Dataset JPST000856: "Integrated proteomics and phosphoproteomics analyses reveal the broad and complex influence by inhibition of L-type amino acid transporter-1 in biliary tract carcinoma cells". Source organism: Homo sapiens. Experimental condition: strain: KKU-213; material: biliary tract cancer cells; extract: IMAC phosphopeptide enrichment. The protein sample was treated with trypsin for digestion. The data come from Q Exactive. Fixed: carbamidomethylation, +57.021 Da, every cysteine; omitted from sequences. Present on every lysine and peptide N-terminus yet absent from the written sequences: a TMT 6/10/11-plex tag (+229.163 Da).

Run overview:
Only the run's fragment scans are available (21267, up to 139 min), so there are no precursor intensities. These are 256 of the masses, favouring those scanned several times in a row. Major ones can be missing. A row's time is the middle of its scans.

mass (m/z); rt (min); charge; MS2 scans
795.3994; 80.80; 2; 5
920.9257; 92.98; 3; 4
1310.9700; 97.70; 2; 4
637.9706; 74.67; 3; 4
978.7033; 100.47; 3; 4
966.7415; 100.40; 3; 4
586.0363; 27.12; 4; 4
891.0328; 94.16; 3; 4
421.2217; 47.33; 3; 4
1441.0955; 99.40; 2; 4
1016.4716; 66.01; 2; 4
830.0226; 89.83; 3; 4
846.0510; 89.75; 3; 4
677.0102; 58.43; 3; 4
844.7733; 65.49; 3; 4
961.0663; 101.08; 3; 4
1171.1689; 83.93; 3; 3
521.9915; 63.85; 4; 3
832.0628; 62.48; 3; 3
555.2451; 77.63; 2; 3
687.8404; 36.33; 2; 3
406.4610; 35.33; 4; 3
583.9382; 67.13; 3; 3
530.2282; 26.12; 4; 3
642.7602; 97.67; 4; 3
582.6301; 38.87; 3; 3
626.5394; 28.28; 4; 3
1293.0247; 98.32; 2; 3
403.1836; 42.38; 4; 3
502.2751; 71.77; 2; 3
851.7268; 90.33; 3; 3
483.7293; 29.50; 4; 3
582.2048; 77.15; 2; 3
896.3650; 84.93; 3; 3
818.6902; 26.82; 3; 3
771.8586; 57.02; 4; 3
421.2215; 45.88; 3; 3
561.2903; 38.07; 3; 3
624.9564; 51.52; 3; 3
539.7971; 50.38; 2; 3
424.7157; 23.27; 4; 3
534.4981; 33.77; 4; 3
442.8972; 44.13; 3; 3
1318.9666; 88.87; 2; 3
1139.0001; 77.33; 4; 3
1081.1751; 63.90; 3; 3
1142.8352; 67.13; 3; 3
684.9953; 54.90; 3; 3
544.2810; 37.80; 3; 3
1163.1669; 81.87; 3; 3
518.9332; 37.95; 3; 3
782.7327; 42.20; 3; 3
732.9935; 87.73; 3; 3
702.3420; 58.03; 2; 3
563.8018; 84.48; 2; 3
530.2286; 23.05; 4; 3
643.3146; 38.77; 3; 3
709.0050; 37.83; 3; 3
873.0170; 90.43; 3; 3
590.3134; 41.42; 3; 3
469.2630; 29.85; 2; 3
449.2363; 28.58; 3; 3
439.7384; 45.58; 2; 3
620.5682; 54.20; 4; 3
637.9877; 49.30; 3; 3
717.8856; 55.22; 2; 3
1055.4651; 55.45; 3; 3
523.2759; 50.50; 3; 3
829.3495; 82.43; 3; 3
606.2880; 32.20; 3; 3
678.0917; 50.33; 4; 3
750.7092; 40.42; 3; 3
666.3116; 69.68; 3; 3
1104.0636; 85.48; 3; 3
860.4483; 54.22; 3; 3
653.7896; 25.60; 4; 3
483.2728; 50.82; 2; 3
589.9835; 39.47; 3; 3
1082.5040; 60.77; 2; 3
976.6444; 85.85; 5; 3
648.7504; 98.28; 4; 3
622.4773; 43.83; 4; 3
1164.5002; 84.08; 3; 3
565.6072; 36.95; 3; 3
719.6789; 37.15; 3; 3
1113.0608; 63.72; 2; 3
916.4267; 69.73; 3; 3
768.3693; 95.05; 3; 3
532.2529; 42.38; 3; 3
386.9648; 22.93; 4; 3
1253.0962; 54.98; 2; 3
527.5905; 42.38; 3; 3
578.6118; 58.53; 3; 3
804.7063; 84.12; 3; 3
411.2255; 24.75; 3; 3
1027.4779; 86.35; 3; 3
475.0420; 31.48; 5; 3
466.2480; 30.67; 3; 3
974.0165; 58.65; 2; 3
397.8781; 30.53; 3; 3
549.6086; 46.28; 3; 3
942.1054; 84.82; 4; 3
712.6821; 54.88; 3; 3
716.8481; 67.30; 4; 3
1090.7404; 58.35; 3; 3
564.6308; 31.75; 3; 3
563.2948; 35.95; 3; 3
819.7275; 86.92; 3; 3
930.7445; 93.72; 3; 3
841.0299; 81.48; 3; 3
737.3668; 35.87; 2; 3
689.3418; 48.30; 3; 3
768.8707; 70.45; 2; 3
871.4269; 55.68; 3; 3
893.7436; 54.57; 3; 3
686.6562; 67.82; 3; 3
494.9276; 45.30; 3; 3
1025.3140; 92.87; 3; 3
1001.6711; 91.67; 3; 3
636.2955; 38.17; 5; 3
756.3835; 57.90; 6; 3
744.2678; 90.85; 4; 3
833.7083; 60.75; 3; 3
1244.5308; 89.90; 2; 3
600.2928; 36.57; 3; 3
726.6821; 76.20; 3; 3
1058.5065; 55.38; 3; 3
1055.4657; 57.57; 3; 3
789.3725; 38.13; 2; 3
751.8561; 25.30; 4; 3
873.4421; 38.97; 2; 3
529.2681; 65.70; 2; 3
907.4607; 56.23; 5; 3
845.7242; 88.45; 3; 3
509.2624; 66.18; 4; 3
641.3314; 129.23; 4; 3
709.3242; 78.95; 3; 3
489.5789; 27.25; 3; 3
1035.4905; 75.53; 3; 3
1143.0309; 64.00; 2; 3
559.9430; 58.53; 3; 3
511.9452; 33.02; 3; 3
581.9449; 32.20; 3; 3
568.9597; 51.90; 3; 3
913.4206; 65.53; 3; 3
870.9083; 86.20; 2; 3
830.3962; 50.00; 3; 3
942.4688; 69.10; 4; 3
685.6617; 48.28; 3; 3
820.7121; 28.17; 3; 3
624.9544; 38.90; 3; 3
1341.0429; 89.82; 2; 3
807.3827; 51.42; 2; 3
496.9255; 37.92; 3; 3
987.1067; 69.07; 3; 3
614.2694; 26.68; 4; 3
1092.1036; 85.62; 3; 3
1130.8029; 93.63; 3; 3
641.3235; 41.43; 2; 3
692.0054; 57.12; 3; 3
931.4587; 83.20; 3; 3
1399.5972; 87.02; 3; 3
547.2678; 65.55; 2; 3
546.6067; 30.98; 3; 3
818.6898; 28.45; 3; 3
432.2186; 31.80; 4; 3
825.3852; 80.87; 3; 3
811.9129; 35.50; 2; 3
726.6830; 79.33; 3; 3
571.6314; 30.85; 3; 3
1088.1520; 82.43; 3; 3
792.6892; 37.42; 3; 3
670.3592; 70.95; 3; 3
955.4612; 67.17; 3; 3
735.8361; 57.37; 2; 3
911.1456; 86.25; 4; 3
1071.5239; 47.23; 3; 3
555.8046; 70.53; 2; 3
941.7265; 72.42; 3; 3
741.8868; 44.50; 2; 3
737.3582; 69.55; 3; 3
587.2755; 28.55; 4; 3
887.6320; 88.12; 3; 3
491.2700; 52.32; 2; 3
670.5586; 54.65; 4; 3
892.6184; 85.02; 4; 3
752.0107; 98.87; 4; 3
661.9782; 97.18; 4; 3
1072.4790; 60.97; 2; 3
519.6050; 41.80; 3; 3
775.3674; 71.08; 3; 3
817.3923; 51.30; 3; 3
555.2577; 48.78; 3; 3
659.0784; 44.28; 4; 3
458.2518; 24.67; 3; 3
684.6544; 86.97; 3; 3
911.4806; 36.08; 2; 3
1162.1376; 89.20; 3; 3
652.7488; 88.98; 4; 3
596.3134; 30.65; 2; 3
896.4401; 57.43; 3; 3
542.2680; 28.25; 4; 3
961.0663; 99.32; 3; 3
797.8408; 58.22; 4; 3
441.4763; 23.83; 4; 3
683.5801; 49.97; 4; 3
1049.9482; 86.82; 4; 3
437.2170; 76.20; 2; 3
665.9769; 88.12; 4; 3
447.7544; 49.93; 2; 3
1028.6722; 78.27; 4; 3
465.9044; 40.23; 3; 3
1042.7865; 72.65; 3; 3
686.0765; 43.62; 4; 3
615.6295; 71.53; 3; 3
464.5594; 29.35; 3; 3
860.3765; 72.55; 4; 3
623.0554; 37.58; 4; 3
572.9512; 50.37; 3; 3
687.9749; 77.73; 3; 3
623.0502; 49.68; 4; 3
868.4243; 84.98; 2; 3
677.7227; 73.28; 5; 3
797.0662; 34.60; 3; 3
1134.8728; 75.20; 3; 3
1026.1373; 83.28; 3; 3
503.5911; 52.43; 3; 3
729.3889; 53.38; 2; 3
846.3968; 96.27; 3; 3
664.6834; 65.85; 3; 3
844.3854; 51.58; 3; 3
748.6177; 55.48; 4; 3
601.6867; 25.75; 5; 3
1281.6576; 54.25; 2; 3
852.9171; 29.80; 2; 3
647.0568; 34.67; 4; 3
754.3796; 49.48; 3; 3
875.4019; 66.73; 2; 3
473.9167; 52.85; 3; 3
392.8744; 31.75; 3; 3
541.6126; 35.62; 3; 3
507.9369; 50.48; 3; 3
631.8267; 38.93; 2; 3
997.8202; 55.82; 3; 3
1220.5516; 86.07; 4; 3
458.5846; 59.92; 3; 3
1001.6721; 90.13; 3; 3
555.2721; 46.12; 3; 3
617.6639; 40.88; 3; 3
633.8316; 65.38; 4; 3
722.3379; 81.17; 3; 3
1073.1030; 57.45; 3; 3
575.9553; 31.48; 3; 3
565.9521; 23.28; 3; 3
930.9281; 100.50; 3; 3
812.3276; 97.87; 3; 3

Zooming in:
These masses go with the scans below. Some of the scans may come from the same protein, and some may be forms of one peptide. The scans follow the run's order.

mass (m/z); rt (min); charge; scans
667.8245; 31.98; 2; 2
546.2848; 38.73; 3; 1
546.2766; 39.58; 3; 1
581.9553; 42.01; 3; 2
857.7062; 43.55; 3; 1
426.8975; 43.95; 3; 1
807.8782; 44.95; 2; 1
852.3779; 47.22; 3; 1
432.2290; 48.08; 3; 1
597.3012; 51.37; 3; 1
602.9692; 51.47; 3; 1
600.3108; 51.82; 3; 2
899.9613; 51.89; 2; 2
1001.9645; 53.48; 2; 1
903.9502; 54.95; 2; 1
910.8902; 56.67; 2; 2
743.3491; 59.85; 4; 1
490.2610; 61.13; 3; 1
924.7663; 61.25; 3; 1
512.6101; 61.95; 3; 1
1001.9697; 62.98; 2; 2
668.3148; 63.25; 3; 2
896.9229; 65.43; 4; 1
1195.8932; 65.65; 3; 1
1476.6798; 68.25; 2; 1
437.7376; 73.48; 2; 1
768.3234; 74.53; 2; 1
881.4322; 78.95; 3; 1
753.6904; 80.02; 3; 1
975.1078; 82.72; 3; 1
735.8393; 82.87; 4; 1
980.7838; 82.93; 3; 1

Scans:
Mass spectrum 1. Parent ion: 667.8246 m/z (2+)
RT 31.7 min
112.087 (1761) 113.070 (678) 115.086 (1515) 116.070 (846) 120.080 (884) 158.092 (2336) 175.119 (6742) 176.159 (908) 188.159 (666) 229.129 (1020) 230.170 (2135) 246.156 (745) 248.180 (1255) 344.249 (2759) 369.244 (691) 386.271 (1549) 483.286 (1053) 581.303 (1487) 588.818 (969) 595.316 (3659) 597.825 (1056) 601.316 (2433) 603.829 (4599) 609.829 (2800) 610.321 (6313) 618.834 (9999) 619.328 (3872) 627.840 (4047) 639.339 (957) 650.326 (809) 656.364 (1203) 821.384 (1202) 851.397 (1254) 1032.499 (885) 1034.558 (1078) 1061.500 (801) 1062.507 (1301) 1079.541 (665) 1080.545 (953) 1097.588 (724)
Best hit: RNSS(+79.97)FSTAR
ID confidence: 95%
Also possible: nothing close
Protein: SH3 and PX domain-containing protein 2A (SH3PXD2A, Q5TCZ1)
Peaks accounted for:
  618.834 p-H3PO4(2+)
  175.119 y1
  158.092 y1-NH3
  230.170 intact tag
  112.087 immonium R-NH3
  386.271 b1
  581.303 y5
  851.397 y8-H3PO4
  656.364 b4-H3PO4
  483.286 b2-NH3
  229.129 y2-NH3
  120.080 immonium F
  650.326 y6-H3PO4
  246.156 y2

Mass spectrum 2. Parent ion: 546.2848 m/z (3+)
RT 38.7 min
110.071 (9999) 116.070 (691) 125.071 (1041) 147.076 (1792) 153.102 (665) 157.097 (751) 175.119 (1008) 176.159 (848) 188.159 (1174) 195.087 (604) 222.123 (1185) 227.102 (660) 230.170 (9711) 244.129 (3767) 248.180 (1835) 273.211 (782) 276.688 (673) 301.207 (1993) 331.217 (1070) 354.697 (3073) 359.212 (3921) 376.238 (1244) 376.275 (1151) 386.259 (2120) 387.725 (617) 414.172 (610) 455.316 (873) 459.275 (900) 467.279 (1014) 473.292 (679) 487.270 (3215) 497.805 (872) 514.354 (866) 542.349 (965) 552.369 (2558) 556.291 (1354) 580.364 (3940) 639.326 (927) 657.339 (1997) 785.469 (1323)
Best hit: EQST(+79.97)PPKSPQ
ID confidence: 55%
Also possible: EQS(+79.97)TPPKSPQ [40%]
Positional isomers that this scan does not fully resolve.
Protein: La-related protein 4B (LARP4B, Q92615)
Peaks accounted for, assuming the first:
  230.170 intact tag
  359.212 b1
  244.129 y2
  487.270 b2
  552.369 int PPK
  657.339 b4-H3PO4
  147.076 y1
  556.291 b3-H2O
  785.469 y5
  331.217 a1
  542.349 int PKS
  459.275 a2
  227.102 y2-NH3

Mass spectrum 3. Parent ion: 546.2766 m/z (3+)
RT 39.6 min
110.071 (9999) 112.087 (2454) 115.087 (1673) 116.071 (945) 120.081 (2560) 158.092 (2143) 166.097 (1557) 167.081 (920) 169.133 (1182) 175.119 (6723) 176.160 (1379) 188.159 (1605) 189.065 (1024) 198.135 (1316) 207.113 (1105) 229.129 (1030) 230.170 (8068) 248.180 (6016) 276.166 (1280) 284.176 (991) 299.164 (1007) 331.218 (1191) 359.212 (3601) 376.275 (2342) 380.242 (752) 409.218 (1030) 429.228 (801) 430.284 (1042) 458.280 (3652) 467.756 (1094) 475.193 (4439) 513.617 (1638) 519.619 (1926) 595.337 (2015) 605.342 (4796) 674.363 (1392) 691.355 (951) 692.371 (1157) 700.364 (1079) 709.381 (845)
Best hit: EVHNRS(+79.97)PVSFR
ID confidence: 99%
Also possible: nothing close
Protein: Serine/threonine-protein kinase SIK2 (SIK2, Q9H0K1)
Peaks accounted for:
  110.071 immonium H
  230.170 intact tag
  175.119 y1
  605.342 y5
  458.280 b2
  359.212 b1
  120.081 immonium F
  112.087 immonium R-NH3
  158.092 y1-NH3
  595.337 b3
  513.617 p-H3PO4(3+)
  674.363 y6-H3PO4
  331.218 a1
  467.756 b6-H3PO4(2+)
  430.284 a2
  409.218 y3
  709.381 b4

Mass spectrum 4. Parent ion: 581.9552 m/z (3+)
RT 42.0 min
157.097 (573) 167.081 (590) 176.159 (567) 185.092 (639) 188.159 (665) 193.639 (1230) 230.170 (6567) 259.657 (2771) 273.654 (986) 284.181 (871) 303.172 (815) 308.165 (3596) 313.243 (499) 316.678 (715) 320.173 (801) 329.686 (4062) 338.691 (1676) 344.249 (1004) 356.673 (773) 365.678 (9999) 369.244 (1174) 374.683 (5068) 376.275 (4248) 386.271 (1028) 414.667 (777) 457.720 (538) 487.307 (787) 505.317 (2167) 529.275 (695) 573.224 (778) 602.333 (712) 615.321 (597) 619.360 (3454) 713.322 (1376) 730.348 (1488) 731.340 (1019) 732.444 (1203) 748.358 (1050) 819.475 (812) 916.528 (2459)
Best hit: RCS(+79.97)DPSLNEK
ID confidence: 99%
Also possible: nothing close
Protein: Phosphatidylinositol-3,5-bisphosphate 3-phosphatase MTMR3 (MTMR3, Q13615)
Peaks accounted for:
  365.678 b4-H3PO4(2+)
  230.170 intact tag
  376.275 y1
  308.165 b3-H3PO4(2+)
  619.360 y3
  916.528 y6
  505.317 y2
  730.348 b4-H3PO4
  193.639 b1(2+)
  732.444 y4
  386.271 b1
  273.654 b2(2+)
  819.475 y5
  487.307 y2-H2O
  414.667 b4(2+)
  602.333 y3-NH3
  529.275 b2-NH3
  185.092 int PS
  615.321 b3-H3PO4
  167.081 int PS-H2O
  157.097 int PS-CO
  457.720 b6-H3PO4(2+)

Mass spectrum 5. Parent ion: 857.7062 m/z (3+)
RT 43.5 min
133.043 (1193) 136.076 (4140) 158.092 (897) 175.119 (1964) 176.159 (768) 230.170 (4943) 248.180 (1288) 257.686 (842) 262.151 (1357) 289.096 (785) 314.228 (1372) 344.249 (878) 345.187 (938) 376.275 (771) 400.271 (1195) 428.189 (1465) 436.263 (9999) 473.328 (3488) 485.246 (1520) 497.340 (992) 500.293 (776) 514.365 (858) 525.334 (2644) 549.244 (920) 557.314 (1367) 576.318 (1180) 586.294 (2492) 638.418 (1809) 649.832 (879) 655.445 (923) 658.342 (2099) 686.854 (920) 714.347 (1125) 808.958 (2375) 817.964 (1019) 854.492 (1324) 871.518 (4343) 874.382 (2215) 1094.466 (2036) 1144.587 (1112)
Best hit: RGVITDQNSDGYCQTGT(+79.97)M(+15.99)SR
ID confidence: 45%
Also possible: RGVITDQNSDGYCQTGTM(+15.99)S(+79.97)R [20%]; RGVITDQNSDGYCQT(+79.97)GTM(+15.99)SR [15%]; RGVITDQNSDGY(+79.97)CQTGTM(+15.99)SR [10%]
Positional isomers that this scan does not fully resolve.
Protein: Desmoplakin (DSP, P15924)
Peaks accounted for, assuming the first:
  436.263 b6(2+)
  230.170 intact tag
  871.518 b6
  136.076 immonium Y
  525.334 b3-NH3
  658.342 b10(2+)
  175.119 y1
  638.418 b4-NH3
  557.314 b8(2+)
  262.151 y2
  854.492 b6-NH3
  133.043 immonium C(cam)
  345.187 y3-CH4SO
  655.445 b4
  549.244 y5-H3PO4
  686.854 b11(2+)
  158.092 y1-NH3
  649.832 b10-NH3(2+)
  514.365 a3
  289.096 int CQ
  500.293 b7(2+)

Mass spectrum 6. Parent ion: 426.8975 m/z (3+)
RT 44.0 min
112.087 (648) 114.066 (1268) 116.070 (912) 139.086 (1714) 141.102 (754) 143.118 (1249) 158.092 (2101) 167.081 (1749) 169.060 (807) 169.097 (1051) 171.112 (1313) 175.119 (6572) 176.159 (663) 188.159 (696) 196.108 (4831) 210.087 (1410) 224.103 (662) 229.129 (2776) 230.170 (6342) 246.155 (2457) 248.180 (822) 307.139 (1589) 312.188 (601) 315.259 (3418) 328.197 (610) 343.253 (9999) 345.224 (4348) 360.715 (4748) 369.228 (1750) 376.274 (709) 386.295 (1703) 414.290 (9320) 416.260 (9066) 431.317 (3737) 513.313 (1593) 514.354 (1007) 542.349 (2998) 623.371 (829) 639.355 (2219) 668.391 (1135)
Best hit: LAQGS(+79.97)PAVAR
ID confidence: 99%
Also possible: nothing close
Protein: SH3 and PX domain-containing protein 2A (SH3PXD2A, Q5TCZ1)
Peaks accounted for:
  343.253 b1
  414.290 b2
  416.260 y4
  175.119 y1
  230.170 intact tag
  345.224 y3
  315.259 a1
  542.349 b3
  229.129 y2-NH3
  246.155 y2
  639.355 y7-H3PO4
  158.092 y1-NH3
  386.295 a2
  513.313 y5
  171.112 int AV
  143.118 int AV-CO
  668.391 b5-H3PO4
  169.097 int PA
  514.354 a3
  141.102 int PA-CO
  112.087 immonium R-NH3
  328.197 y3-NH3

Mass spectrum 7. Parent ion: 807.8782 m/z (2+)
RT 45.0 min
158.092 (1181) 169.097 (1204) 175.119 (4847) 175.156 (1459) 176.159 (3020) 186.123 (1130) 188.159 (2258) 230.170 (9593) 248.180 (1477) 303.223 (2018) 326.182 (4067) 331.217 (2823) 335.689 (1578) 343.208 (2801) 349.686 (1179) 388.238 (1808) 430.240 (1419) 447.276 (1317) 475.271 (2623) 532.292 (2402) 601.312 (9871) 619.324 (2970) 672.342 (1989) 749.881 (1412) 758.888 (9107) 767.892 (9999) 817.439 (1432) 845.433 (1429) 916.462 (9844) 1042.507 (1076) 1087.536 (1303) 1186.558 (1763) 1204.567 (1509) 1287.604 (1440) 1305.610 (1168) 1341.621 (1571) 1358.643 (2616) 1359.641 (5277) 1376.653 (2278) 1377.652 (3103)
Best hit: TGSGS(+79.97)PFAGNSPAR
ID confidence: 99%
Also possible: nothing close
Protein: Zinc finger CCCH domain-containing protein 4 (ZC3H4, Q9UPT8)
Peaks accounted for:
  916.462 y9
  230.170 intact tag
  758.888 p-H3PO4(2+)
  175.119 y1
  326.182 y3-NH3
  331.217 b1
  343.208 y3
  475.271 b3
  532.292 b4
  303.223 a1
  672.342 y7
  388.238 b2
  1186.558 y13-H3PO4
  845.433 b7-H3PO4
  430.240 y4
  447.276 a3
  1087.536 b10-H3PO4
  169.097 int PA
  158.092 y1-NH3
  1042.507 y11-H3PO4

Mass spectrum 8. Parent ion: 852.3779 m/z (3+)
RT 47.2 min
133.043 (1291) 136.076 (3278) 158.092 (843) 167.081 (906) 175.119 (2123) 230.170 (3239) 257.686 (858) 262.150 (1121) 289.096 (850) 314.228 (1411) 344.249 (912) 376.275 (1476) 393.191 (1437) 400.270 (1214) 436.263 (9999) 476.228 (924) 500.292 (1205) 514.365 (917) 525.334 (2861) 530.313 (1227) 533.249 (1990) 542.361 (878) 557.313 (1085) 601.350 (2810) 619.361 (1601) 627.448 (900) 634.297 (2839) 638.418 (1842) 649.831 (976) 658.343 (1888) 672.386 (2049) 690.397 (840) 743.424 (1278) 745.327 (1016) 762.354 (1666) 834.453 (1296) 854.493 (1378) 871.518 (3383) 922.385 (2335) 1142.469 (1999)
Best hit: RGVITDQNSDGYCQTGT(+79.97)MSR
ID confidence: 95%
Also possible: nothing close
Protein: Desmoplakin (DSP, P15924)
Peaks accounted for:
  436.263 b6(2+)
  871.518 b6
  136.076 immonium Y
  230.170 intact tag
  525.334 b3-NH3
  634.297 y6-H3PO4
  922.385 y8-H3PO4
  175.119 y1
  1142.469 y10-H3PO4
  533.249 y5-H3PO4
  658.343 b10(2+)
  638.418 b4-NH3
  762.354 y7-H3PO4
  393.191 y3
  854.493 b6-NH3
  133.043 immonium C(cam)
  500.292 b7(2+)
  262.150 y2
  557.313 b8(2+)
  649.831 b10-NH3(2+)
  476.228 y4-H3PO4
  514.365 a3
  542.361 b3
  289.096 int CQ
  158.092 y1-NH3

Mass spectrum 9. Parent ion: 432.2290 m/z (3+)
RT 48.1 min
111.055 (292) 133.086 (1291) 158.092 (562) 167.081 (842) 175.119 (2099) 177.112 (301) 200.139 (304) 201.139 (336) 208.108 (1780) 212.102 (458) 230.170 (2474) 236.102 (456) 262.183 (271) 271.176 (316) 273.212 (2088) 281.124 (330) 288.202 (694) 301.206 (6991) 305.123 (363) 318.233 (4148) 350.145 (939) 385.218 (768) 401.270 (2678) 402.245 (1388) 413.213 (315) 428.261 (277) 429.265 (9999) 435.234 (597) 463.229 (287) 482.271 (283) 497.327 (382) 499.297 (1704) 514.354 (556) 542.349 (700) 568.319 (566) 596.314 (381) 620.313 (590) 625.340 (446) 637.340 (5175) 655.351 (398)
Best hit: AQISS(+79.97)PNLR
ID confidence: 90%
Also possible: AQIS(+79.97)SPNLR [5%]
Positional isomers that this scan does not fully resolve.
Protein: SH3 and PX domain-containing protein 2A (SH3PXD2A, Q5TCZ1)
Peaks accounted for, assuming the first:
  429.265 b2
  301.206 b1
  401.270 a2
  230.170 intact tag
  175.119 y1
  273.212 a1
  499.297 y4
  402.245 y3
  385.218 y3-NH3
  542.349 b3
  288.202 y2
  568.319 y5-H3PO4
  158.092 y1-NH3
  514.354 a3
  212.102 int PN
  655.351 y6-H3PO4
  271.176 y2-NH3
  482.271 y4-NH3

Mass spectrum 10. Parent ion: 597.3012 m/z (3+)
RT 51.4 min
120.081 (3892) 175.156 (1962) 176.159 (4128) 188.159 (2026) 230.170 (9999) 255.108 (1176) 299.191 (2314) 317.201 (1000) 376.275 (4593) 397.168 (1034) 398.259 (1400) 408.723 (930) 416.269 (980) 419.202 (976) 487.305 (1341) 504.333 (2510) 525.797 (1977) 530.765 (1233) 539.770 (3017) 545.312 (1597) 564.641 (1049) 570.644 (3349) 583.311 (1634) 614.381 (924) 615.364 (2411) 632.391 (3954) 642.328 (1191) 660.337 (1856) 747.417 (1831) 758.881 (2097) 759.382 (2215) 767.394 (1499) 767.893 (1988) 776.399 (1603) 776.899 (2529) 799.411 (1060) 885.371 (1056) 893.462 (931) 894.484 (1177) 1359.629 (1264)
Best hit: S(+79.97)VEDRFDQQK
ID confidence: 99%
Also possible: nothing close
Protein: Desmoplakin (DSP, P15924)
Peaks accounted for:
  230.170 intact tag
  376.275 y1
  632.391 y3
  120.081 immonium F
  504.333 y2
  615.364 y3-NH3
  525.797 y6(2+)
  747.417 y4
  583.311 y7(2+)
  398.259 b2-H3PO4
  487.305 y2-NH3
  530.765 b7-H3PO4(2+)
  642.328 b4-H3PO4
  894.484 y5
  564.641 p-H3PO4(3+)
  397.168 b1
  419.202 int DRF
  614.381 y3-H2O

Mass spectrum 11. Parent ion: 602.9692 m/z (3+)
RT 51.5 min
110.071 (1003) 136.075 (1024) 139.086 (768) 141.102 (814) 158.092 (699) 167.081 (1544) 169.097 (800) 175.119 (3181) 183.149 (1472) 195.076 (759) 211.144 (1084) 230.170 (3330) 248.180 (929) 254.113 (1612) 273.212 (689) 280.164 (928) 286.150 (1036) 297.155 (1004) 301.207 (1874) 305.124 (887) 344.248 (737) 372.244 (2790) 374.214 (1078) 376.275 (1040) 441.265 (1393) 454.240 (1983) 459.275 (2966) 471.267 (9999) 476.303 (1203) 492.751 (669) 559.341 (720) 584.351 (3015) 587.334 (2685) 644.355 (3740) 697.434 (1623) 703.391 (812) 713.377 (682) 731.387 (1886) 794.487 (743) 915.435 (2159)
Best hit: AASQGSDS(+79.97)PLLPAQR
ID confidence: 99%
Also possible: nothing close
Protein: SH3 and PX domain-containing protein 2A (SH3PXD2A, Q5TCZ1)
Peaks accounted for:
  471.267 y4
  644.355 b5
  230.170 intact tag
  175.119 y1
  584.351 y5
  459.275 b3
  372.244 b2
  587.334 b4
  915.435 b8-H3PO4
  454.240 y4-NH3
  731.387 b6
  301.207 b1
  697.434 y6
  183.149 int PL-CO
  441.265 b3-H2O
  211.144 int PL
  374.214 y3
  286.150 y2-NH3
  297.155 int PAQ
  141.102 int PA-CO
  703.391 a6
  169.097 int PA
  794.487 y7
  344.248 a2
  559.341 a4
  158.092 y1-NH3
  273.212 a1
  713.377 b6-H2O

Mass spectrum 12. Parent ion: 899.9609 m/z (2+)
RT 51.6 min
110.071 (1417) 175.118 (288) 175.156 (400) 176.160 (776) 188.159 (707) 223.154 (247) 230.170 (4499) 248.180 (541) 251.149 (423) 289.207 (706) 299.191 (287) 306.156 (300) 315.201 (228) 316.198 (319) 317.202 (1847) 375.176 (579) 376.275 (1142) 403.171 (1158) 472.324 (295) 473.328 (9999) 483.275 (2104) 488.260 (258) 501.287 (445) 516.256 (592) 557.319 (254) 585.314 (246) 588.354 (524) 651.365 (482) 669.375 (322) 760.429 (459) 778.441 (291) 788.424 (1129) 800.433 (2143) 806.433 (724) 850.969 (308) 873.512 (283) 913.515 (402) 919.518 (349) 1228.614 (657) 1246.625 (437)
Best hit: SPS(+79.97)PAHLPDDPK
ID confidence: 95%
Also possible: nothing close
Protein: La-related protein 4B (LARP4B, Q92615)
Peaks accounted for:
  473.328 y2
  230.170 intact tag
  800.433 y5
  483.275 b3-H3PO4
  317.202 b1
  110.071 immonium H
  376.275 y1
  788.424 b6-H3PO4
  289.207 a1
  1228.614 b10-H3PO4
  588.354 y3
  651.365 b5-H3PO4
  251.149 int HL
  913.515 y6
  850.969 p-H3PO4(2+)
  306.156 int PAH
  223.154 int HL-CO

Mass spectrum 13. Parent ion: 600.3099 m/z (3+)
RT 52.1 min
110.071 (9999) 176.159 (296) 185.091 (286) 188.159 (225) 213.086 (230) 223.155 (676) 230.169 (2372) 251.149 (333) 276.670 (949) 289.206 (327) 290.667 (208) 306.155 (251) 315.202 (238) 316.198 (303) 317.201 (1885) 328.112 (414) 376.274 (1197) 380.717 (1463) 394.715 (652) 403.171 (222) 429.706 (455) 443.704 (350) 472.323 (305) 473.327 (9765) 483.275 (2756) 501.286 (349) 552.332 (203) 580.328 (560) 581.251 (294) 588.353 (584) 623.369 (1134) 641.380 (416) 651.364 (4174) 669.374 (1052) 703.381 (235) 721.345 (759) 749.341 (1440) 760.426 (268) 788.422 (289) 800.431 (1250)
The same neutral mass as scan 12, in a different charge state and at about the same time. Shared peaks include that scan's b1, y1, y2, y3 and y5.
Best hit: SPS(+79.97)PAHLPDDPK
ID confidence: 98%
Also possible: nothing close
Protein: La-related protein 4B (LARP4B, Q92615)
Peaks accounted for:
  110.071 immonium H
  473.327 y2
  651.364 b5-H3PO4
  483.275 b3-H3PO4
  230.169 intact tag
  317.201 b1
  749.341 b5
  800.431 y5
  376.274 y1
  721.345 a5
  223.155 int HL-CO
  394.715 b6-H3PO4(2+)
  588.353 y3
  580.328 b4-H3PO4
  328.112 int PDD
  443.704 b6(2+)
  251.149 int HL
  289.206 a1
  581.251 b3
  788.422 b6-H3PO4
  185.091 int PD-CO
  306.155 int PAH
  703.381 y4
  213.086 int PD

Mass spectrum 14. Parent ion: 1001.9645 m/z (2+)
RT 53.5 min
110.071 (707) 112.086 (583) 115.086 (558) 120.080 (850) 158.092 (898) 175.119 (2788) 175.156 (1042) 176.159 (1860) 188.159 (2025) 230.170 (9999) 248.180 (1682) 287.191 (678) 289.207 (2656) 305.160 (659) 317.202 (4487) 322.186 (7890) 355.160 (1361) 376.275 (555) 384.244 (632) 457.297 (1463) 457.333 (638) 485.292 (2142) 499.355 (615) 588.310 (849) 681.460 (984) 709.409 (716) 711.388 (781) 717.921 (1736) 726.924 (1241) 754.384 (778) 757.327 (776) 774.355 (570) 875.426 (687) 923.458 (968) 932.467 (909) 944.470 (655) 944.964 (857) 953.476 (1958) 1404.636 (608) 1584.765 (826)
Best hit: SPAPEQFQS(+79.97)REDFR
ID confidence: 90%
Also possible: nothing close
Protein: SH3 domain-binding protein 4 (SH3BP4, Q9P0V3)
Peaks accounted for:
  230.170 intact tag
  322.186 y2
  317.202 b1
  175.119 y1
  289.207 a1
  485.292 b3
  457.297 a3
  355.160 int PEQ
  158.092 y1-NH3
  120.080 immonium F
  711.388 b5
  305.160 y2-NH3
  112.086 immonium R-NH3

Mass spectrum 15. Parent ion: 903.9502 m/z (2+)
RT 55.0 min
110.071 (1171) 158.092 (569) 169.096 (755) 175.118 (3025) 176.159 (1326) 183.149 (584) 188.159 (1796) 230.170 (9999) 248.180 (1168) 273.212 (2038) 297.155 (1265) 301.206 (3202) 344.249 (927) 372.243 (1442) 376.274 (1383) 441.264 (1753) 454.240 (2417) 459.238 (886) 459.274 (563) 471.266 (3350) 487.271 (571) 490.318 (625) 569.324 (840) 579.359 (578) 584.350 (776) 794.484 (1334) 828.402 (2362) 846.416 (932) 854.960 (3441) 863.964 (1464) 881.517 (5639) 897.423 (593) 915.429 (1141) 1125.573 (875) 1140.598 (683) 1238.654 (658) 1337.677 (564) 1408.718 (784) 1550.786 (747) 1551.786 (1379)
Best hit: AASQGSDS(+79.97)PLLPAQR
ID confidence: 50%
Also possible: AASQGS(+79.97)DSPLLPAQR [35%]; AAS(+79.97)QGSDSPLLPAQR [15%]
Positional isomers that this scan does not fully resolve.
Protein: SH3 and PX domain-containing protein 2A (SH3PXD2A, Q5TCZ1)
Peaks accounted for, assuming the first:
  230.170 intact tag
  854.960 p-H3PO4(2+)
  471.266 y4
  301.206 b1
  175.118 y1
  454.240 y4-NH3
  828.402 b7-H2O
  273.212 a1
  441.264 b3-H2O
  372.243 b2
  794.484 y7
  297.155 int PAQ
  915.429 b8-H3PO4
  846.416 b7
  344.249 a2
  1125.573 b10-H3PO4
  569.324 b4-H2O
  1408.718 y14-H3PO4
  584.350 y5
  169.096 int PA
  1238.654 b11-H3PO4
  158.092 y1-NH3
  1337.677 y13-H3PO4
  459.274 b3

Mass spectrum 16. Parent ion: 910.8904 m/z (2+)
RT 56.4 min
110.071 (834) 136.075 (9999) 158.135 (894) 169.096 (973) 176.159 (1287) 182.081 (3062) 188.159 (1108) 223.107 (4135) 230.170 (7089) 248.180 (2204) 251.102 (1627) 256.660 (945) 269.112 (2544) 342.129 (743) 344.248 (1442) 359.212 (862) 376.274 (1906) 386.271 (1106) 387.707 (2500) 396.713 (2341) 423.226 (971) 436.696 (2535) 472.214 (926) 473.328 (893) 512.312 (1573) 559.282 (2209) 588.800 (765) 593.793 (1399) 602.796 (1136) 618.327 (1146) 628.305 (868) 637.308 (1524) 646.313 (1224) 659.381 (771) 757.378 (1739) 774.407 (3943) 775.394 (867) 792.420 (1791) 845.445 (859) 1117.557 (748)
Best hit: RGS(+79.97)FDATGNSSYSY
ID confidence: 95%
Also possible: nothing close
Protein: Desmoplakin (DSP, P15924)
Peaks accounted for:
  136.075 immonium Y
  230.170 intact tag
  774.407 b5-H3PO4
  182.081 y1
  269.112 y2
  559.282 b9-H3PO4(2+)
  251.102 y2-H2O
  512.312 b3-H3PO4
  646.313 b11-H3PO4(2+)
  602.796 b10-H3PO4(2+)
  386.271 b1
  845.445 b6-H3PO4
  659.381 b4-H3PO4
  1117.557 b9-H3PO4

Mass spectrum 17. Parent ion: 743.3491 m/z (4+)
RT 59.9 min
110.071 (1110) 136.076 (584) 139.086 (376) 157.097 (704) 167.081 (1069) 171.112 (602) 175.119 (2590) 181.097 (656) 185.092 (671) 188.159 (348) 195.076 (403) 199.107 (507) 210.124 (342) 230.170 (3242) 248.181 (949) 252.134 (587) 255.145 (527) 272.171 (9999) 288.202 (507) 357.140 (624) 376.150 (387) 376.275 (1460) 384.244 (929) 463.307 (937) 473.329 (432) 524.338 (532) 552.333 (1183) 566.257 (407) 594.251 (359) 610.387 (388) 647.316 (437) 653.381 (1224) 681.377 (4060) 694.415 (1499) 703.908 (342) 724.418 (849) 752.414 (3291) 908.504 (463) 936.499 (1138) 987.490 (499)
Best hit: PGPAEAPSPTASPSGDAS(+79.97)PPATAPYDPR
ID confidence: 40%
Also possible: PGPAEAPSPTAS(+79.97)PSGDASPPATAPYDPR [35%]; PGPAEAPSPTASPS(+79.97)GDASPPATAPYDPR [5%]; PGPAEAPSPT(+79.97)ASPSGDASPPATAPYDPR [5%]
Positional isomers that this scan does not fully resolve.
Protein: Zinc finger CCCH domain-containing protein 4 (ZC3H4, Q9UPT8)
Peaks accounted for, assuming the first:
  272.171 y2
  681.377 b5
  752.414 b6
  230.170 intact tag
  175.119 y1
  653.381 a5
  552.333 b4
  936.499 b8
  167.081 int PS-H2O
  384.244 b2
  724.418 a6
  157.097 int PS-CO
  185.092 int PS
  181.097 int PT-H2O
  357.140 int PSGD
  171.112 int PT-CO
  136.076 immonium Y
  524.338 a4
  255.145 y2-NH3
  199.107 int PT
  987.490 y9
  908.504 a8
  647.316 y5
  376.150 int PYD

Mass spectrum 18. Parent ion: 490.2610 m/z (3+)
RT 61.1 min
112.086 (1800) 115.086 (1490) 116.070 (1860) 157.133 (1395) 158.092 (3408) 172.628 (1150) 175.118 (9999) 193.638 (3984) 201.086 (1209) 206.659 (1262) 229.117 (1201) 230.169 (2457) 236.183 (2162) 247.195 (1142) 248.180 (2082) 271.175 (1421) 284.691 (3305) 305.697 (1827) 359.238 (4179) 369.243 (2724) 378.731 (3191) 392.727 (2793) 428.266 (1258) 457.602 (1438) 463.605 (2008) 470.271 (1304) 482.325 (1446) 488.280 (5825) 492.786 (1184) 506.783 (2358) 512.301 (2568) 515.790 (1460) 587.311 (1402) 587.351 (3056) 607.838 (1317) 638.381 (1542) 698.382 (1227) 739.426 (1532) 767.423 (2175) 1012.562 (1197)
Best hit: RLS(+79.97)SEVEALR
ID confidence: 85%
Also possible: RLSS(+79.97)EVEALR [15%]
Positional isomers that this scan does not fully resolve.
Protein: Desmoplakin (DSP, P15924)
Peaks accounted for, assuming the first:
  175.118 y1
  488.280 y4
  359.238 y3
  193.638 b1(2+)
  158.092 y1-NH3
  284.691 b3-H3PO4(2+)
  587.351 y5
  392.727 b5-H3PO4(2+)
  230.169 intact tag
  506.783 b7-H3PO4(2+)
  112.086 immonium R-NH3
  482.325 b2-NH3
  457.602 p-H3PO4(3+)
  271.175 y2-NH3
  470.271 y4-H2O
  698.382 y6-H2O
  201.086 int EA
  229.117 int EV
  1012.562 b7-H3PO4

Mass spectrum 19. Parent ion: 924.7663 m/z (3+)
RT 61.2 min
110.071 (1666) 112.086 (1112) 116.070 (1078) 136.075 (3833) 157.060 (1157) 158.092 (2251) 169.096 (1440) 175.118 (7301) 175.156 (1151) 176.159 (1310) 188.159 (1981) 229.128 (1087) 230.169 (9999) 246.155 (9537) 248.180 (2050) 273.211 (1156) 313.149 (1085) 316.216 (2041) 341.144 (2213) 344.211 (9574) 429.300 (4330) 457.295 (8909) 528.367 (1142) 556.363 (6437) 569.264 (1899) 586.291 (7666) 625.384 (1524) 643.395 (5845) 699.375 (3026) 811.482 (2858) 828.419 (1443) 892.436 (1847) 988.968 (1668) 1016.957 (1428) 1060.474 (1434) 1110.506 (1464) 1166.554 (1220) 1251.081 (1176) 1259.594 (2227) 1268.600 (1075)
Best hit: NLVSPAYCTQES(+79.97)REEIPGGEAR
ID confidence: 45%
Also possible: NLVSPAYCT(+79.97)QESREEIPGGEAR [25%]; NLVSPAY(+79.97)CTQESREEIPGGEAR [20%]
Positional isomers that this scan does not fully resolve.
Protein: Gamma-taxilin (TXLNG, Q9NUQ3)
Peaks accounted for, assuming the first:
  230.169 intact tag
  344.211 b1
  246.155 y2
  457.295 b2
  586.291 y6
  175.118 y1
  556.363 b3
  643.395 b4
  429.300 a2
  136.075 immonium Y
  699.375 y7
  811.482 b6
  158.092 y1-NH3
  341.144 int PGGE
  316.216 a1
  569.264 y6-NH3
  625.384 b4-H2O
  828.419 y8
  169.096 int PA
  528.367 a3
  112.086 immonium R-NH3
  229.128 y2-NH3

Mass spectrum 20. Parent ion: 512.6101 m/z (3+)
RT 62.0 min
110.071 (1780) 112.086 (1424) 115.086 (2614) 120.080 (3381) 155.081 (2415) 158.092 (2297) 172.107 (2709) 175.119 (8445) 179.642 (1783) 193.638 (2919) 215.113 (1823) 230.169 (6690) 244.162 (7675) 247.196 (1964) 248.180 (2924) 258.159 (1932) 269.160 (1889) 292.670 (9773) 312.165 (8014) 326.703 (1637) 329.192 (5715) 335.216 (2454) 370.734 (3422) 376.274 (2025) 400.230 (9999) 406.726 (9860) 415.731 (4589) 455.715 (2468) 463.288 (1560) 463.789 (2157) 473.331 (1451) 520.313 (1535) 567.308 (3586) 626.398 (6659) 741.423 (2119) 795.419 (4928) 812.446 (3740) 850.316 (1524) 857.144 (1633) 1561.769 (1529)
Best hit: RES(+79.97)LDILAPGR
ID confidence: 99%
Also possible: nothing close
Protein: Pleckstrin homology domain-containing family G member 5 (PLEKHG5, O94827)
Peaks accounted for:
  400.230 y4
  406.726 b5-H3PO4(2+)
  292.670 b3-H3PO4(2+)
  175.119 y1
  312.165 y3-NH3
  230.169 intact tag
  626.398 y6
  329.192 y3
  812.446 b5-H3PO4
  193.638 b1(2+)
  455.715 b5(2+)
  155.081 int PG
  158.092 y1-NH3
  741.423 y7
  258.159 b2(2+)
  215.113 y2-NH3
  112.086 immonium R-NH3

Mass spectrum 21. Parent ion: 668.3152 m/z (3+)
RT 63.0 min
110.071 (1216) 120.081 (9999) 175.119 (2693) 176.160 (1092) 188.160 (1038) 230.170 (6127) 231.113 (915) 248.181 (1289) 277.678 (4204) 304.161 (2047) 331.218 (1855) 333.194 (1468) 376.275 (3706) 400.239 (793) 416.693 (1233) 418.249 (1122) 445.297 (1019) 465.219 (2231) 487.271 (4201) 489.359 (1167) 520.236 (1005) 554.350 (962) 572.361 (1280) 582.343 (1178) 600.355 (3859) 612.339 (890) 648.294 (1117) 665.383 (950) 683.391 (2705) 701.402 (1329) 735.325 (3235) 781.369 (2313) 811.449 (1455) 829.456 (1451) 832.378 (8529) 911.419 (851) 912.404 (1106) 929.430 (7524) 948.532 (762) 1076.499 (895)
Best hit: TSS(+79.97)LTQFPPSQSEER
ID confidence: 95%
Also possible: nothing close
Protein: Ran-binding protein 3 (RANBP3, Q9H6Z4)
Peaks accounted for:
  120.081 immonium F
  832.378 y7
  929.430 y8
  230.170 intact tag
  487.271 b3-H3PO4
  600.355 b4-H3PO4
  735.325 y6
  175.119 y1
  781.369 b5-H2O
  465.219 y8(2+)
  304.161 y2
  331.218 b1
  829.456 b6-H3PO4
  701.402 b5-H3PO4
  416.693 y7(2+)
  418.249 b2
  648.294 y5
  912.404 y8-NH3
  520.236 y4
  1076.499 y9
  911.419 y8-H2O
  400.239 b2-H2O

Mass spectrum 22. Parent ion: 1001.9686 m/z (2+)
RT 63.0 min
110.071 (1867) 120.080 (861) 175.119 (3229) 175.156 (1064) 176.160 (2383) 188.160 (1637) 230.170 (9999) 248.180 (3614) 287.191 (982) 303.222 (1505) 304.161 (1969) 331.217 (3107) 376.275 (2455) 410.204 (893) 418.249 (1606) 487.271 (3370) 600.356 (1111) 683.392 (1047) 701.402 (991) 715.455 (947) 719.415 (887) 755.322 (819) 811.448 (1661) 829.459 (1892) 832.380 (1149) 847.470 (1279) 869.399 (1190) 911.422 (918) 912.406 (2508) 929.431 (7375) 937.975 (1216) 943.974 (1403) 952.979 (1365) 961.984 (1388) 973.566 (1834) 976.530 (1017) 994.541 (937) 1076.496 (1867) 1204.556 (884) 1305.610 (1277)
Same neutral mass as scan 21, at another charge and at about the same time. Shared peaks include scan 21's b1, b2, y1, y2, y7, y8 and y9.
Best hit: TSS(+79.97)LTQFPPSQSEER
ID confidence: 95%
Also possible: nothing close
Protein: Ran-binding protein 3 (RANBP3, Q9H6Z4)
Peaks accounted for:
  230.170 intact tag
  929.431 y8
  487.271 b3-H3PO4
  175.119 y1
  331.217 b1
  912.406 y8-NH3
  304.161 y2
  829.459 b6-H3PO4
  1076.496 y9
  418.249 b2
  303.222 a1
  952.979 p-H3PO4(2+)
  1305.610 y11
  832.380 y7
  600.356 b4-H3PO4
  976.530 b7-H3PO4
  701.402 b5-H3PO4
  911.422 y8-H2O
  410.204 int PPSQ
  1204.556 y10
  120.080 immonium F

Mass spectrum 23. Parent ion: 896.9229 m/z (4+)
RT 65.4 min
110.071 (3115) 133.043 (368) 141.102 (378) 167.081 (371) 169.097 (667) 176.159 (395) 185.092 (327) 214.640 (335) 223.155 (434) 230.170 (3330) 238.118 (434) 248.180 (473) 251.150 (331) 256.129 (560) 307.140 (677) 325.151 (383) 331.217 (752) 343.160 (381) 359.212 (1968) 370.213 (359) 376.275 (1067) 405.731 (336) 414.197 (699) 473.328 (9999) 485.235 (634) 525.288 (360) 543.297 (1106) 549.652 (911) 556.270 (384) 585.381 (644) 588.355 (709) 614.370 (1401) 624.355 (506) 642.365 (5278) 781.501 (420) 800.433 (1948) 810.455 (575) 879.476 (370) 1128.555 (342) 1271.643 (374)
Best hit: EPSVPASCAVSATYERS(+79.97)PS(+79.97)PAHLPDDPK picked at isotope +1
ID confidence: 35%
Also possible: EPSVPASCAVS(+79.97)ATYERS(+79.97)PSPAHLPDDPK picked at isotope +1 [10%]; EPSVPASCAVS(+79.97)ATYERSPS(+79.97)PAHLPDDPK picked at isotope +1 [10%]; EPSVPASCAVSATY(+79.97)ERS(+79.97)PSPAHLPDDPK picked at isotope +1 [5%]
Positional isomers that this scan does not fully resolve.
Protein: La-related protein 4B (LARP4B, Q92615), if the peptide is right
Peaks accounted for, assuming the first:
  473.328 y2
  642.365 b4
  230.170 intact tag
  110.071 immonium H
  359.212 b1
  800.433 y5
  614.370 a4
  543.297 b3
  376.275 y1
  331.217 a1
  588.355 y3
  169.097 int PA
  810.455 b6
  256.129 int PAS
  624.355 b4-H2O
  223.155 int HL-CO
  238.118 int PAS-H2O
  141.102 int PA-CO
  167.081 int PS-H2O
  879.476 b7-H2O
  133.043 immonium C(cam)
  525.288 b3-H2O
  1128.555 b9
  251.150 int HL
  185.092 int PS

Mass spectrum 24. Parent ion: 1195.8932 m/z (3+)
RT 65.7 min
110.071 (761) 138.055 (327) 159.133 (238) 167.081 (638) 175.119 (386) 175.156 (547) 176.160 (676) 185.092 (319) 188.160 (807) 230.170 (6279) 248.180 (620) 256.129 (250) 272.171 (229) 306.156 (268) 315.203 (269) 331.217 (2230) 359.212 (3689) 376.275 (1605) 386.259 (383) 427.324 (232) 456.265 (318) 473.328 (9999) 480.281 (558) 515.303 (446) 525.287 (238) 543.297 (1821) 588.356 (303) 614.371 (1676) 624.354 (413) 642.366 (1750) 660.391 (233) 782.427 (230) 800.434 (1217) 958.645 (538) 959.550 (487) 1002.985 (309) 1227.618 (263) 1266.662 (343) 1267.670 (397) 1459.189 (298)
Best hit: EPSVPASCAVSATYERS(+79.97)PS(+79.97)PAHLPDDPK picked at isotope +2
ID confidence: 30%
Also possible: EPSVPASCAVS(+79.97)ATYERS(+79.97)PSPAHLPDDPK picked at isotope +2 [15%]; EPSVPASCAVS(+79.97)ATYERSPS(+79.97)PAHLPDDPK picked at isotope +2 [10%]; EPSVPASCAVSATY(+79.97)ERS(+79.97)PSPAHLPDDPK picked at isotope +2 [5%]
Positional isomers that this scan does not fully resolve.
Protein: La-related protein 4B (LARP4B, Q92615), if the peptide is right
Peaks accounted for, assuming the first:
  473.328 y2
  230.170 intact tag
  359.212 b1
  331.217 a1
  543.297 b3
  642.366 b4
  614.371 a4
  376.275 y1
  800.434 y5
  110.071 immonium H
  167.081 int PS-H2O
  515.303 a3
  624.354 b4-H2O
  185.092 int PS
  456.265 b2
  588.356 y3
  306.156 int PAH
  1227.618 b10
  256.129 int PAS
  525.287 b3-H2O
  782.427 y5-H2O

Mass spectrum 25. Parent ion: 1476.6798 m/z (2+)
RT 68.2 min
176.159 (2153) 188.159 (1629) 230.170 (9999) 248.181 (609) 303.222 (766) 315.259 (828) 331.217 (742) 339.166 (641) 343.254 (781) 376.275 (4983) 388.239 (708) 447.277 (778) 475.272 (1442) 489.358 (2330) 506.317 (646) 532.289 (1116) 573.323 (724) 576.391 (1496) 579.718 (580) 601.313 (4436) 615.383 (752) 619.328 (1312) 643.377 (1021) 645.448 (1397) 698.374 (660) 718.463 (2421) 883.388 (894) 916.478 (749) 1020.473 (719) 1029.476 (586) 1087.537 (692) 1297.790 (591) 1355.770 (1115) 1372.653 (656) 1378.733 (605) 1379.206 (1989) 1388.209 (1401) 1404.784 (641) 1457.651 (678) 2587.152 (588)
Against scan 7, this peptide measures about 1337.60 Da heavier. The peaks in common include scan 7's b1, b2, b3 and b4.
Best hit: TGSGS(+79.97)PFAGNS(+79.97)PAREGEQDAASLK
ID confidence: 99%
Also possible: nothing close
Protein: Zinc finger CCCH domain-containing protein 4 (ZC3H4, Q9UPT8)
Peaks accounted for:
  230.170 intact tag
  376.275 y1
  601.313 b5-H3PO4
  718.463 y5
  489.358 y2
  576.391 y3
  475.272 b3
  532.289 b4
  447.277 a3
  303.222 a1
  916.478 b8-H3PO4
  331.217 b1
  388.239 b2
  1087.537 b10-H3PO4

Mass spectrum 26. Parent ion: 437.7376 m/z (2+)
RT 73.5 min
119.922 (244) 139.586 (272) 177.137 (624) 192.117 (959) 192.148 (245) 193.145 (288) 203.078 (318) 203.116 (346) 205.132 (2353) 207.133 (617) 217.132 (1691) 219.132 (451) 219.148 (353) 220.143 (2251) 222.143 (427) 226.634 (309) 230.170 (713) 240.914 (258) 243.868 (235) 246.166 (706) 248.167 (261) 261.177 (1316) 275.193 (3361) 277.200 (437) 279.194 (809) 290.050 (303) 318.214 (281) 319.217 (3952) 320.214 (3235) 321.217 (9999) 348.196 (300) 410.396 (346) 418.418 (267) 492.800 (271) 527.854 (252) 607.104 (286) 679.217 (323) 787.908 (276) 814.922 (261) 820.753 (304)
Best hit: unknown

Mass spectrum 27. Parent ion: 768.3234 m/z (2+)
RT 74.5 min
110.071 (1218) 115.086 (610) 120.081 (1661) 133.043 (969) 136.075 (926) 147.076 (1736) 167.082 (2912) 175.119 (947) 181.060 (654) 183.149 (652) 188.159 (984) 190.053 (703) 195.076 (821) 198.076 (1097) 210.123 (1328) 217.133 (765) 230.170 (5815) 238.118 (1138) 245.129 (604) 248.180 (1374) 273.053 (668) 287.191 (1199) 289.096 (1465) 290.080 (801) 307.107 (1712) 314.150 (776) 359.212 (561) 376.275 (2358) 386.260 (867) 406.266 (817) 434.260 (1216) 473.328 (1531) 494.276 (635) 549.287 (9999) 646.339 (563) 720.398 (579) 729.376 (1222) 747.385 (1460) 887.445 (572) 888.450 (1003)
Best hit: GFDPTAS(+79.97)PFCQ
ID confidence: 99%
Also possible: nothing close
Protein: Zinc finger CCCH domain-containing protein 4 (ZC3H4, Q9UPT8)
Peaks accounted for:
  549.287 b3
  230.170 intact tag
  147.076 y1
  307.107 y2
  120.081 immonium F
  289.096 y2-H2O
  747.385 b5
  729.376 b5-H2O
  434.260 b2
  287.191 b1
  133.043 immonium C(cam)
  406.266 a2
  290.080 y2-NH3
  217.133 int PF-CO
  245.129 int PF
  887.445 b7-H3PO4
  646.339 b4

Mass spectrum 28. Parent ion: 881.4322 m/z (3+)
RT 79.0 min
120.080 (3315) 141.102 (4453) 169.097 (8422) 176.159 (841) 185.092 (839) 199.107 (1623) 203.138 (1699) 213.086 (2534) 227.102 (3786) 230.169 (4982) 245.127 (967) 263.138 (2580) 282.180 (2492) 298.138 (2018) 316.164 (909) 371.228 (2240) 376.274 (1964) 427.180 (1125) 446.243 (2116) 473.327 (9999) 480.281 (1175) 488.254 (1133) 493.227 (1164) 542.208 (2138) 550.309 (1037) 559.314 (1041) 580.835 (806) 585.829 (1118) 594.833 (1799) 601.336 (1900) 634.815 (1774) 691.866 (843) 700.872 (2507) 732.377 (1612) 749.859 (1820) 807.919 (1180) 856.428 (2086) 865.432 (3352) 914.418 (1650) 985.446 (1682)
Best hit: TDKSS(+79.97)ASAPDVDDPEAFPALA
ID confidence: 45%
Also possible: TDKS(+79.97)SASAPDVDDPEAFPALA [35%]; TDKSSAS(+79.97)APDVDDPEAFPALA [5%]
Positional isomers that this scan does not fully resolve.
Protein: SERPINE1 mRNA-binding protein 1 (SERBP1, Q8NC51)
Peaks accounted for, assuming the first:
  230.169 intact tag
  865.432 b13-H3PO4(2+)
  120.080 immonium F
  700.872 b10-H3PO4(2+)
  282.180 int PAL
  371.228 y4
  542.208 int PDVDD
  446.243 b2
  298.138 int PEA
  749.859 b10(2+)
  594.833 b8-H3PO4(2+)
  634.815 b8-H2O(2+)
  203.138 y2
  914.418 b13(2+)
  807.919 b12-H3PO4(2+)
  480.281 b5-H3PO4(2+)
  427.180 int PDVD
  559.314 b7-H3PO4(2+)
  316.164 int AFP

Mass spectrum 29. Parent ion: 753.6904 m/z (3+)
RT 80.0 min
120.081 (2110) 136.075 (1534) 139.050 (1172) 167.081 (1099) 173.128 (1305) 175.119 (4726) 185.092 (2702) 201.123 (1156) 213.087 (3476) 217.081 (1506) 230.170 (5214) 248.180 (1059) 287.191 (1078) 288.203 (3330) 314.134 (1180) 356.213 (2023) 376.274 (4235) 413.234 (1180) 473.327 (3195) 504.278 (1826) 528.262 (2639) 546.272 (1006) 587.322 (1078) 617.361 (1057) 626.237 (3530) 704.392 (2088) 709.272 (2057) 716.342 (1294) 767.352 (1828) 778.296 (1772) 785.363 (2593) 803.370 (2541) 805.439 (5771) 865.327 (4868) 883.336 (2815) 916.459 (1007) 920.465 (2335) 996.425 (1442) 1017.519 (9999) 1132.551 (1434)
Best hit: GS(+79.97)GDTSSLIDPDTSLSELR
ID confidence: 99%
Also possible: nothing close
Protein: Leucine-rich repeat flightless-interacting protein 2 (LRRFIP2, Q9Y608)
Peaks accounted for:
  1017.519 y9
  805.439 y7
  230.170 intact tag
  175.119 y1
  626.237 b4
  213.087 int DP
  288.203 y2
  883.336 b7-H2O
  185.092 int DP-CO
  528.262 b4-H3PO4
  803.370 b7-H3PO4
  920.465 y8
  704.392 y6
  709.272 b5-H2O
  356.213 b2-H3PO4
  504.278 y4
  217.081 int DT
  996.425 b8-H2O
  1132.551 y10
  173.128 int SL-CO
  716.342 b6-H3PO4
  314.134 int PDT
  413.234 b3-H3PO4
  201.123 int SL
  287.191 b1
  617.361 y5
  916.459 b8-H3PO4

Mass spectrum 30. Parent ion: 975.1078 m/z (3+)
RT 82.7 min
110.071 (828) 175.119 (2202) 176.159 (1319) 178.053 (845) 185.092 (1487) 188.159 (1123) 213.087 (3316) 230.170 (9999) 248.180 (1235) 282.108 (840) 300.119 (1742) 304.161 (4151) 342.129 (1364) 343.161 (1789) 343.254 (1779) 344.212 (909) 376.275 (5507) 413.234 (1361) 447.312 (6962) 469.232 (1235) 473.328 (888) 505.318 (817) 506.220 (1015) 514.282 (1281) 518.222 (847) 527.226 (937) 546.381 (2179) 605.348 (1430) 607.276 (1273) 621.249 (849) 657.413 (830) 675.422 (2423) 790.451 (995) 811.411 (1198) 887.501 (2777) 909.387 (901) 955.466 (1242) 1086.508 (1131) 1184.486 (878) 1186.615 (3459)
Best hit: NS(+79.97)TLS(+79.97)DSGMIDNLPDSPDEVAK
ID confidence: 60%
Also possible: NS(+79.97)TLSDS(+79.97)GMIDNLPDSPDEVAK [20%]; NST(+79.97)LS(+79.97)DSGMIDNLPDSPDEVAK [10%]
Positional isomers that this scan does not fully resolve.
Protein: SH3 domain-binding protein 4 (SH3BP4, Q9P0V3)
Peaks accounted for, assuming the first:
  230.170 intact tag
  447.312 y2
  376.275 y1
  1186.615 y9
  887.501 y6
  675.422 y4
  546.381 y3
  343.161 int IDN
  300.119 int PDS
  342.129 int PDE
  413.234 b2-H3PO4
  514.282 b3-H3PO4
  790.451 y5
  344.212 b1
  909.387 b6-H3PO4
  1184.486 b9-H3PO4
  282.108 int PDS-H2O
  657.413 y4-H2O

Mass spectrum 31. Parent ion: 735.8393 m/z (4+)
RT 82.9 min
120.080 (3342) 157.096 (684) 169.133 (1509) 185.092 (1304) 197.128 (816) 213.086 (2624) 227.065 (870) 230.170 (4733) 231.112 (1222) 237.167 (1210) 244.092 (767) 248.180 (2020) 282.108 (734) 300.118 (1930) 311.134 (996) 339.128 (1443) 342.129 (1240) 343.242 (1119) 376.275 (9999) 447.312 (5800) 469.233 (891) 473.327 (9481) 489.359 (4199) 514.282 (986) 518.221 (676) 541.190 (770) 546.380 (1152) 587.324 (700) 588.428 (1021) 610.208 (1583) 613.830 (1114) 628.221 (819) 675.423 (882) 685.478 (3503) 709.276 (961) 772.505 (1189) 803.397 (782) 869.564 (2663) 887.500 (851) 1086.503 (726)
Best hit: NS(+79.97)TLSDSGM(+15.99)IDNLPDS(+79.97)PDEVAK picked at isotope +1
ID confidence: 15%
Also possible: NSTLS(+79.97)DSGM(+15.99)IDNLPDS(+79.97)PDEVAK picked at isotope +1 [10%]; NST(+79.97)LSDSGM(+15.99)IDNLPDS(+79.97)PDEVAK picked at isotope +1 [10%]; NS(+79.97)TLS(+79.97)DSGM(+15.99)IDNLPDSPDEVAK picked at isotope +1 [10%]
Positional isomers that this scan does not fully resolve.
Protein: SH3 domain-binding protein 4 (SH3BP4, Q9P0V3), if the peptide is right
Peaks accounted for, assuming the first:
  376.275 y1
  447.312 y2
  230.170 intact tag
  342.129 int PDE
  546.380 y3
  514.282 b3-H3PO4
  675.423 y4
  887.500 y6

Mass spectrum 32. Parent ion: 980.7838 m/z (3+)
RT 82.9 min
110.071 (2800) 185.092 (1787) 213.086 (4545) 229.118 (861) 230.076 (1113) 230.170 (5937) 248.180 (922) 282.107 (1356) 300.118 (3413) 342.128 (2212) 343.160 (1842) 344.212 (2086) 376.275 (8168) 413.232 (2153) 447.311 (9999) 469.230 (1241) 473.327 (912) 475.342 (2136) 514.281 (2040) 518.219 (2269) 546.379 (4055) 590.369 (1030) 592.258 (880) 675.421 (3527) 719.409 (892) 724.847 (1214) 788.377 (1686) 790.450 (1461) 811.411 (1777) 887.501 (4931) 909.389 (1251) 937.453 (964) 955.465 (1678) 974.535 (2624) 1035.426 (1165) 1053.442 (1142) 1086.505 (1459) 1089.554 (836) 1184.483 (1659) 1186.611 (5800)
Best hit: NS(+79.97)TLS(+79.97)DSGM(+15.99)IDNLPDSPDEVAK picked at isotope +1
ID confidence: 70%
Also possible: NST(+79.97)LS(+79.97)DSGM(+15.99)IDNLPDSPDEVAK picked at isotope +1 [15%]; NS(+79.97)TLSDS(+79.97)GM(+15.99)IDNLPDSPDEVAK picked at isotope +1 [5%]
Positional isomers that this scan does not fully resolve.
Protein: SH3 domain-binding protein 4 (SH3BP4, Q9P0V3)
Peaks accounted for, assuming the first:
  447.311 y2
  376.275 y1
  230.170 intact tag
  1186.611 y9
  887.501 y6
  213.086 int PD
  546.379 y3
  675.421 y4
  300.118 int PDS
  974.535 y7
  342.128 int PDE
  413.232 b2-H3PO4
  344.212 b1
  514.281 b3-H3PO4
  343.160 int IDN
  185.092 int SP
  790.450 y5
  282.107 int PDS-H2O
  909.389 b6-H3PO4
  1053.442 b8-H3PO4
  230.076 int DN
  229.118 int ID
  1089.554 y8

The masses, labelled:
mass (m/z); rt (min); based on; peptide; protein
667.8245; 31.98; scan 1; RNSS(+79.97)FSTAR; SH3PXD2A
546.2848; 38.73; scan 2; EQST(+79.97)PPKSPQ (site uncertain); LARP4B
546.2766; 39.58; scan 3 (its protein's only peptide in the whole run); EVHNRS(+79.97)PVSFR; SIK2 (rests on one peptide)
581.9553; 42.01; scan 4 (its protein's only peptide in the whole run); RCS(+79.97)DPSLNEK; MTMR3 (rests on one peptide)
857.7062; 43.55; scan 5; RGVITDQNSDGYCQTGT(+79.97)M(+15.99)SR (site uncertain); DSP
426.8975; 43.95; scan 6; LAQGS(+79.97)PAVAR; SH3PXD2A
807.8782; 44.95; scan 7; TGSGS(+79.97)PFAGNSPAR; ZC3H4
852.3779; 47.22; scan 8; RGVITDQNSDGYCQTGT(+79.97)MSR; DSP
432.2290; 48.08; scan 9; AQISS(+79.97)PNLR (site uncertain); SH3PXD2A
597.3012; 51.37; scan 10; S(+79.97)VEDRFDQQK; DSP
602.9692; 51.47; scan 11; AASQGSDS(+79.97)PLLPAQR; SH3PXD2A
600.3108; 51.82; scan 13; SPS(+79.97)PAHLPDDPK; LARP4B
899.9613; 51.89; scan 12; SPS(+79.97)PAHLPDDPK; LARP4B
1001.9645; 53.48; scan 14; SPAPEQFQS(+79.97)REDFR; SH3BP4
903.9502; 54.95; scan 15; AASQGSDS(+79.97)PLLPAQR (site uncertain); SH3PXD2A
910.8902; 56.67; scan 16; RGS(+79.97)FDATGNSSYSY; DSP
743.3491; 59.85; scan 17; PGPAEAPSPTASPSGDAS(+79.97)PPATAPYDPR (site uncertain); ZC3H4
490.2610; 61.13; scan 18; RLS(+79.97)SEVEALR (site uncertain); DSP
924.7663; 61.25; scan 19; NLVSPAYCTQES(+79.97)REEIPGGEAR (site uncertain); TXLNG
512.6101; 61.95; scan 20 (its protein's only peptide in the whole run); RES(+79.97)LDILAPGR; PLEKHG5 (rests on one peptide)
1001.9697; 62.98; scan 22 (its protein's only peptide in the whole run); TSS(+79.97)LTQFPPSQSEER; RANBP3 (rests on one peptide)
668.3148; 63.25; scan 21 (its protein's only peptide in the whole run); TSS(+79.97)LTQFPPSQSEER; RANBP3 (rests on one peptide)
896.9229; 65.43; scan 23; EPSVPASCAVSATYERS(+79.97)PS(+79.97)PAHLPDDPK picked at isotope +1 (only a guess); LARP4B, if the peptide is right
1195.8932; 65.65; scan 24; EPSVPASCAVSATYERS(+79.97)PS(+79.97)PAHLPDDPK picked at isotope +2 (only a guess); LARP4B, if the peptide is right
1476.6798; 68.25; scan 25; TGSGS(+79.97)PFAGNS(+79.97)PAREGEQDAASLK; ZC3H4
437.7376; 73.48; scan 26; not assigned; -
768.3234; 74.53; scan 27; GFDPTAS(+79.97)PFCQ; ZC3H4
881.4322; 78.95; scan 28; TDKSS(+79.97)ASAPDVDDPEAFPALA (site uncertain); SERBP1
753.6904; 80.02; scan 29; GS(+79.97)GDTSSLIDPDTSLSELR; LRRFIP2
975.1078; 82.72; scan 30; NS(+79.97)TLS(+79.97)DSGMIDNLPDSPDEVAK (site uncertain); SH3BP4
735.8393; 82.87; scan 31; NS(+79.97)TLSDSGM(+15.99)IDNLPDS(+79.97)PDEVAK picked at isotope +1 (only a guess); SH3BP4, if the peptide is right
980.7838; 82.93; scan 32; NS(+79.97)TLS(+79.97)DSGM(+15.99)IDNLPDSPDEVAK picked at isotope +1 (site uncertain); SH3BP4

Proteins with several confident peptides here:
- Scans 1, 6, 9, 11 and 15: 4 peptides of SH3 and PX domain-containing protein 2A (SH3PXD2A, Q5TCZ1). These scans cover residues 402-411, 417-425, 1014-1022 and 1036-1050 of its 1133 residues.
- Scans 2, 12 and 13: 2 peptides of La-related protein 4B (LARP4B, Q92615). These scans cover residues 599-610 and 729-738 of its 738 residues. Scans 23 and 24 may belong here too.
- Scans 5, 8, 10, 16 and 18: 4 peptides of Desmoplakin (DSP, P15924). These scans cover residues 45-64, 1127-1136, 1656-1665 and 2847-2860 of its 2871 residues.
- Scans 7, 17, 25 and 27: 4 peptides of Zinc finger CCCH domain-containing protein 4 (ZC3H4, Q9UPT8). These scans cover residues 1097-1124, 1265-1288 and 1293-1303 of its 1303 residues.
- Scans 14, 30 and 32: 2 peptides of SH3 domain-binding protein 4 (SH3BP4, Q9P0V3). These scans cover residues 116-137 and 271-284 of its 963 residues. Scan 31 may belong here too.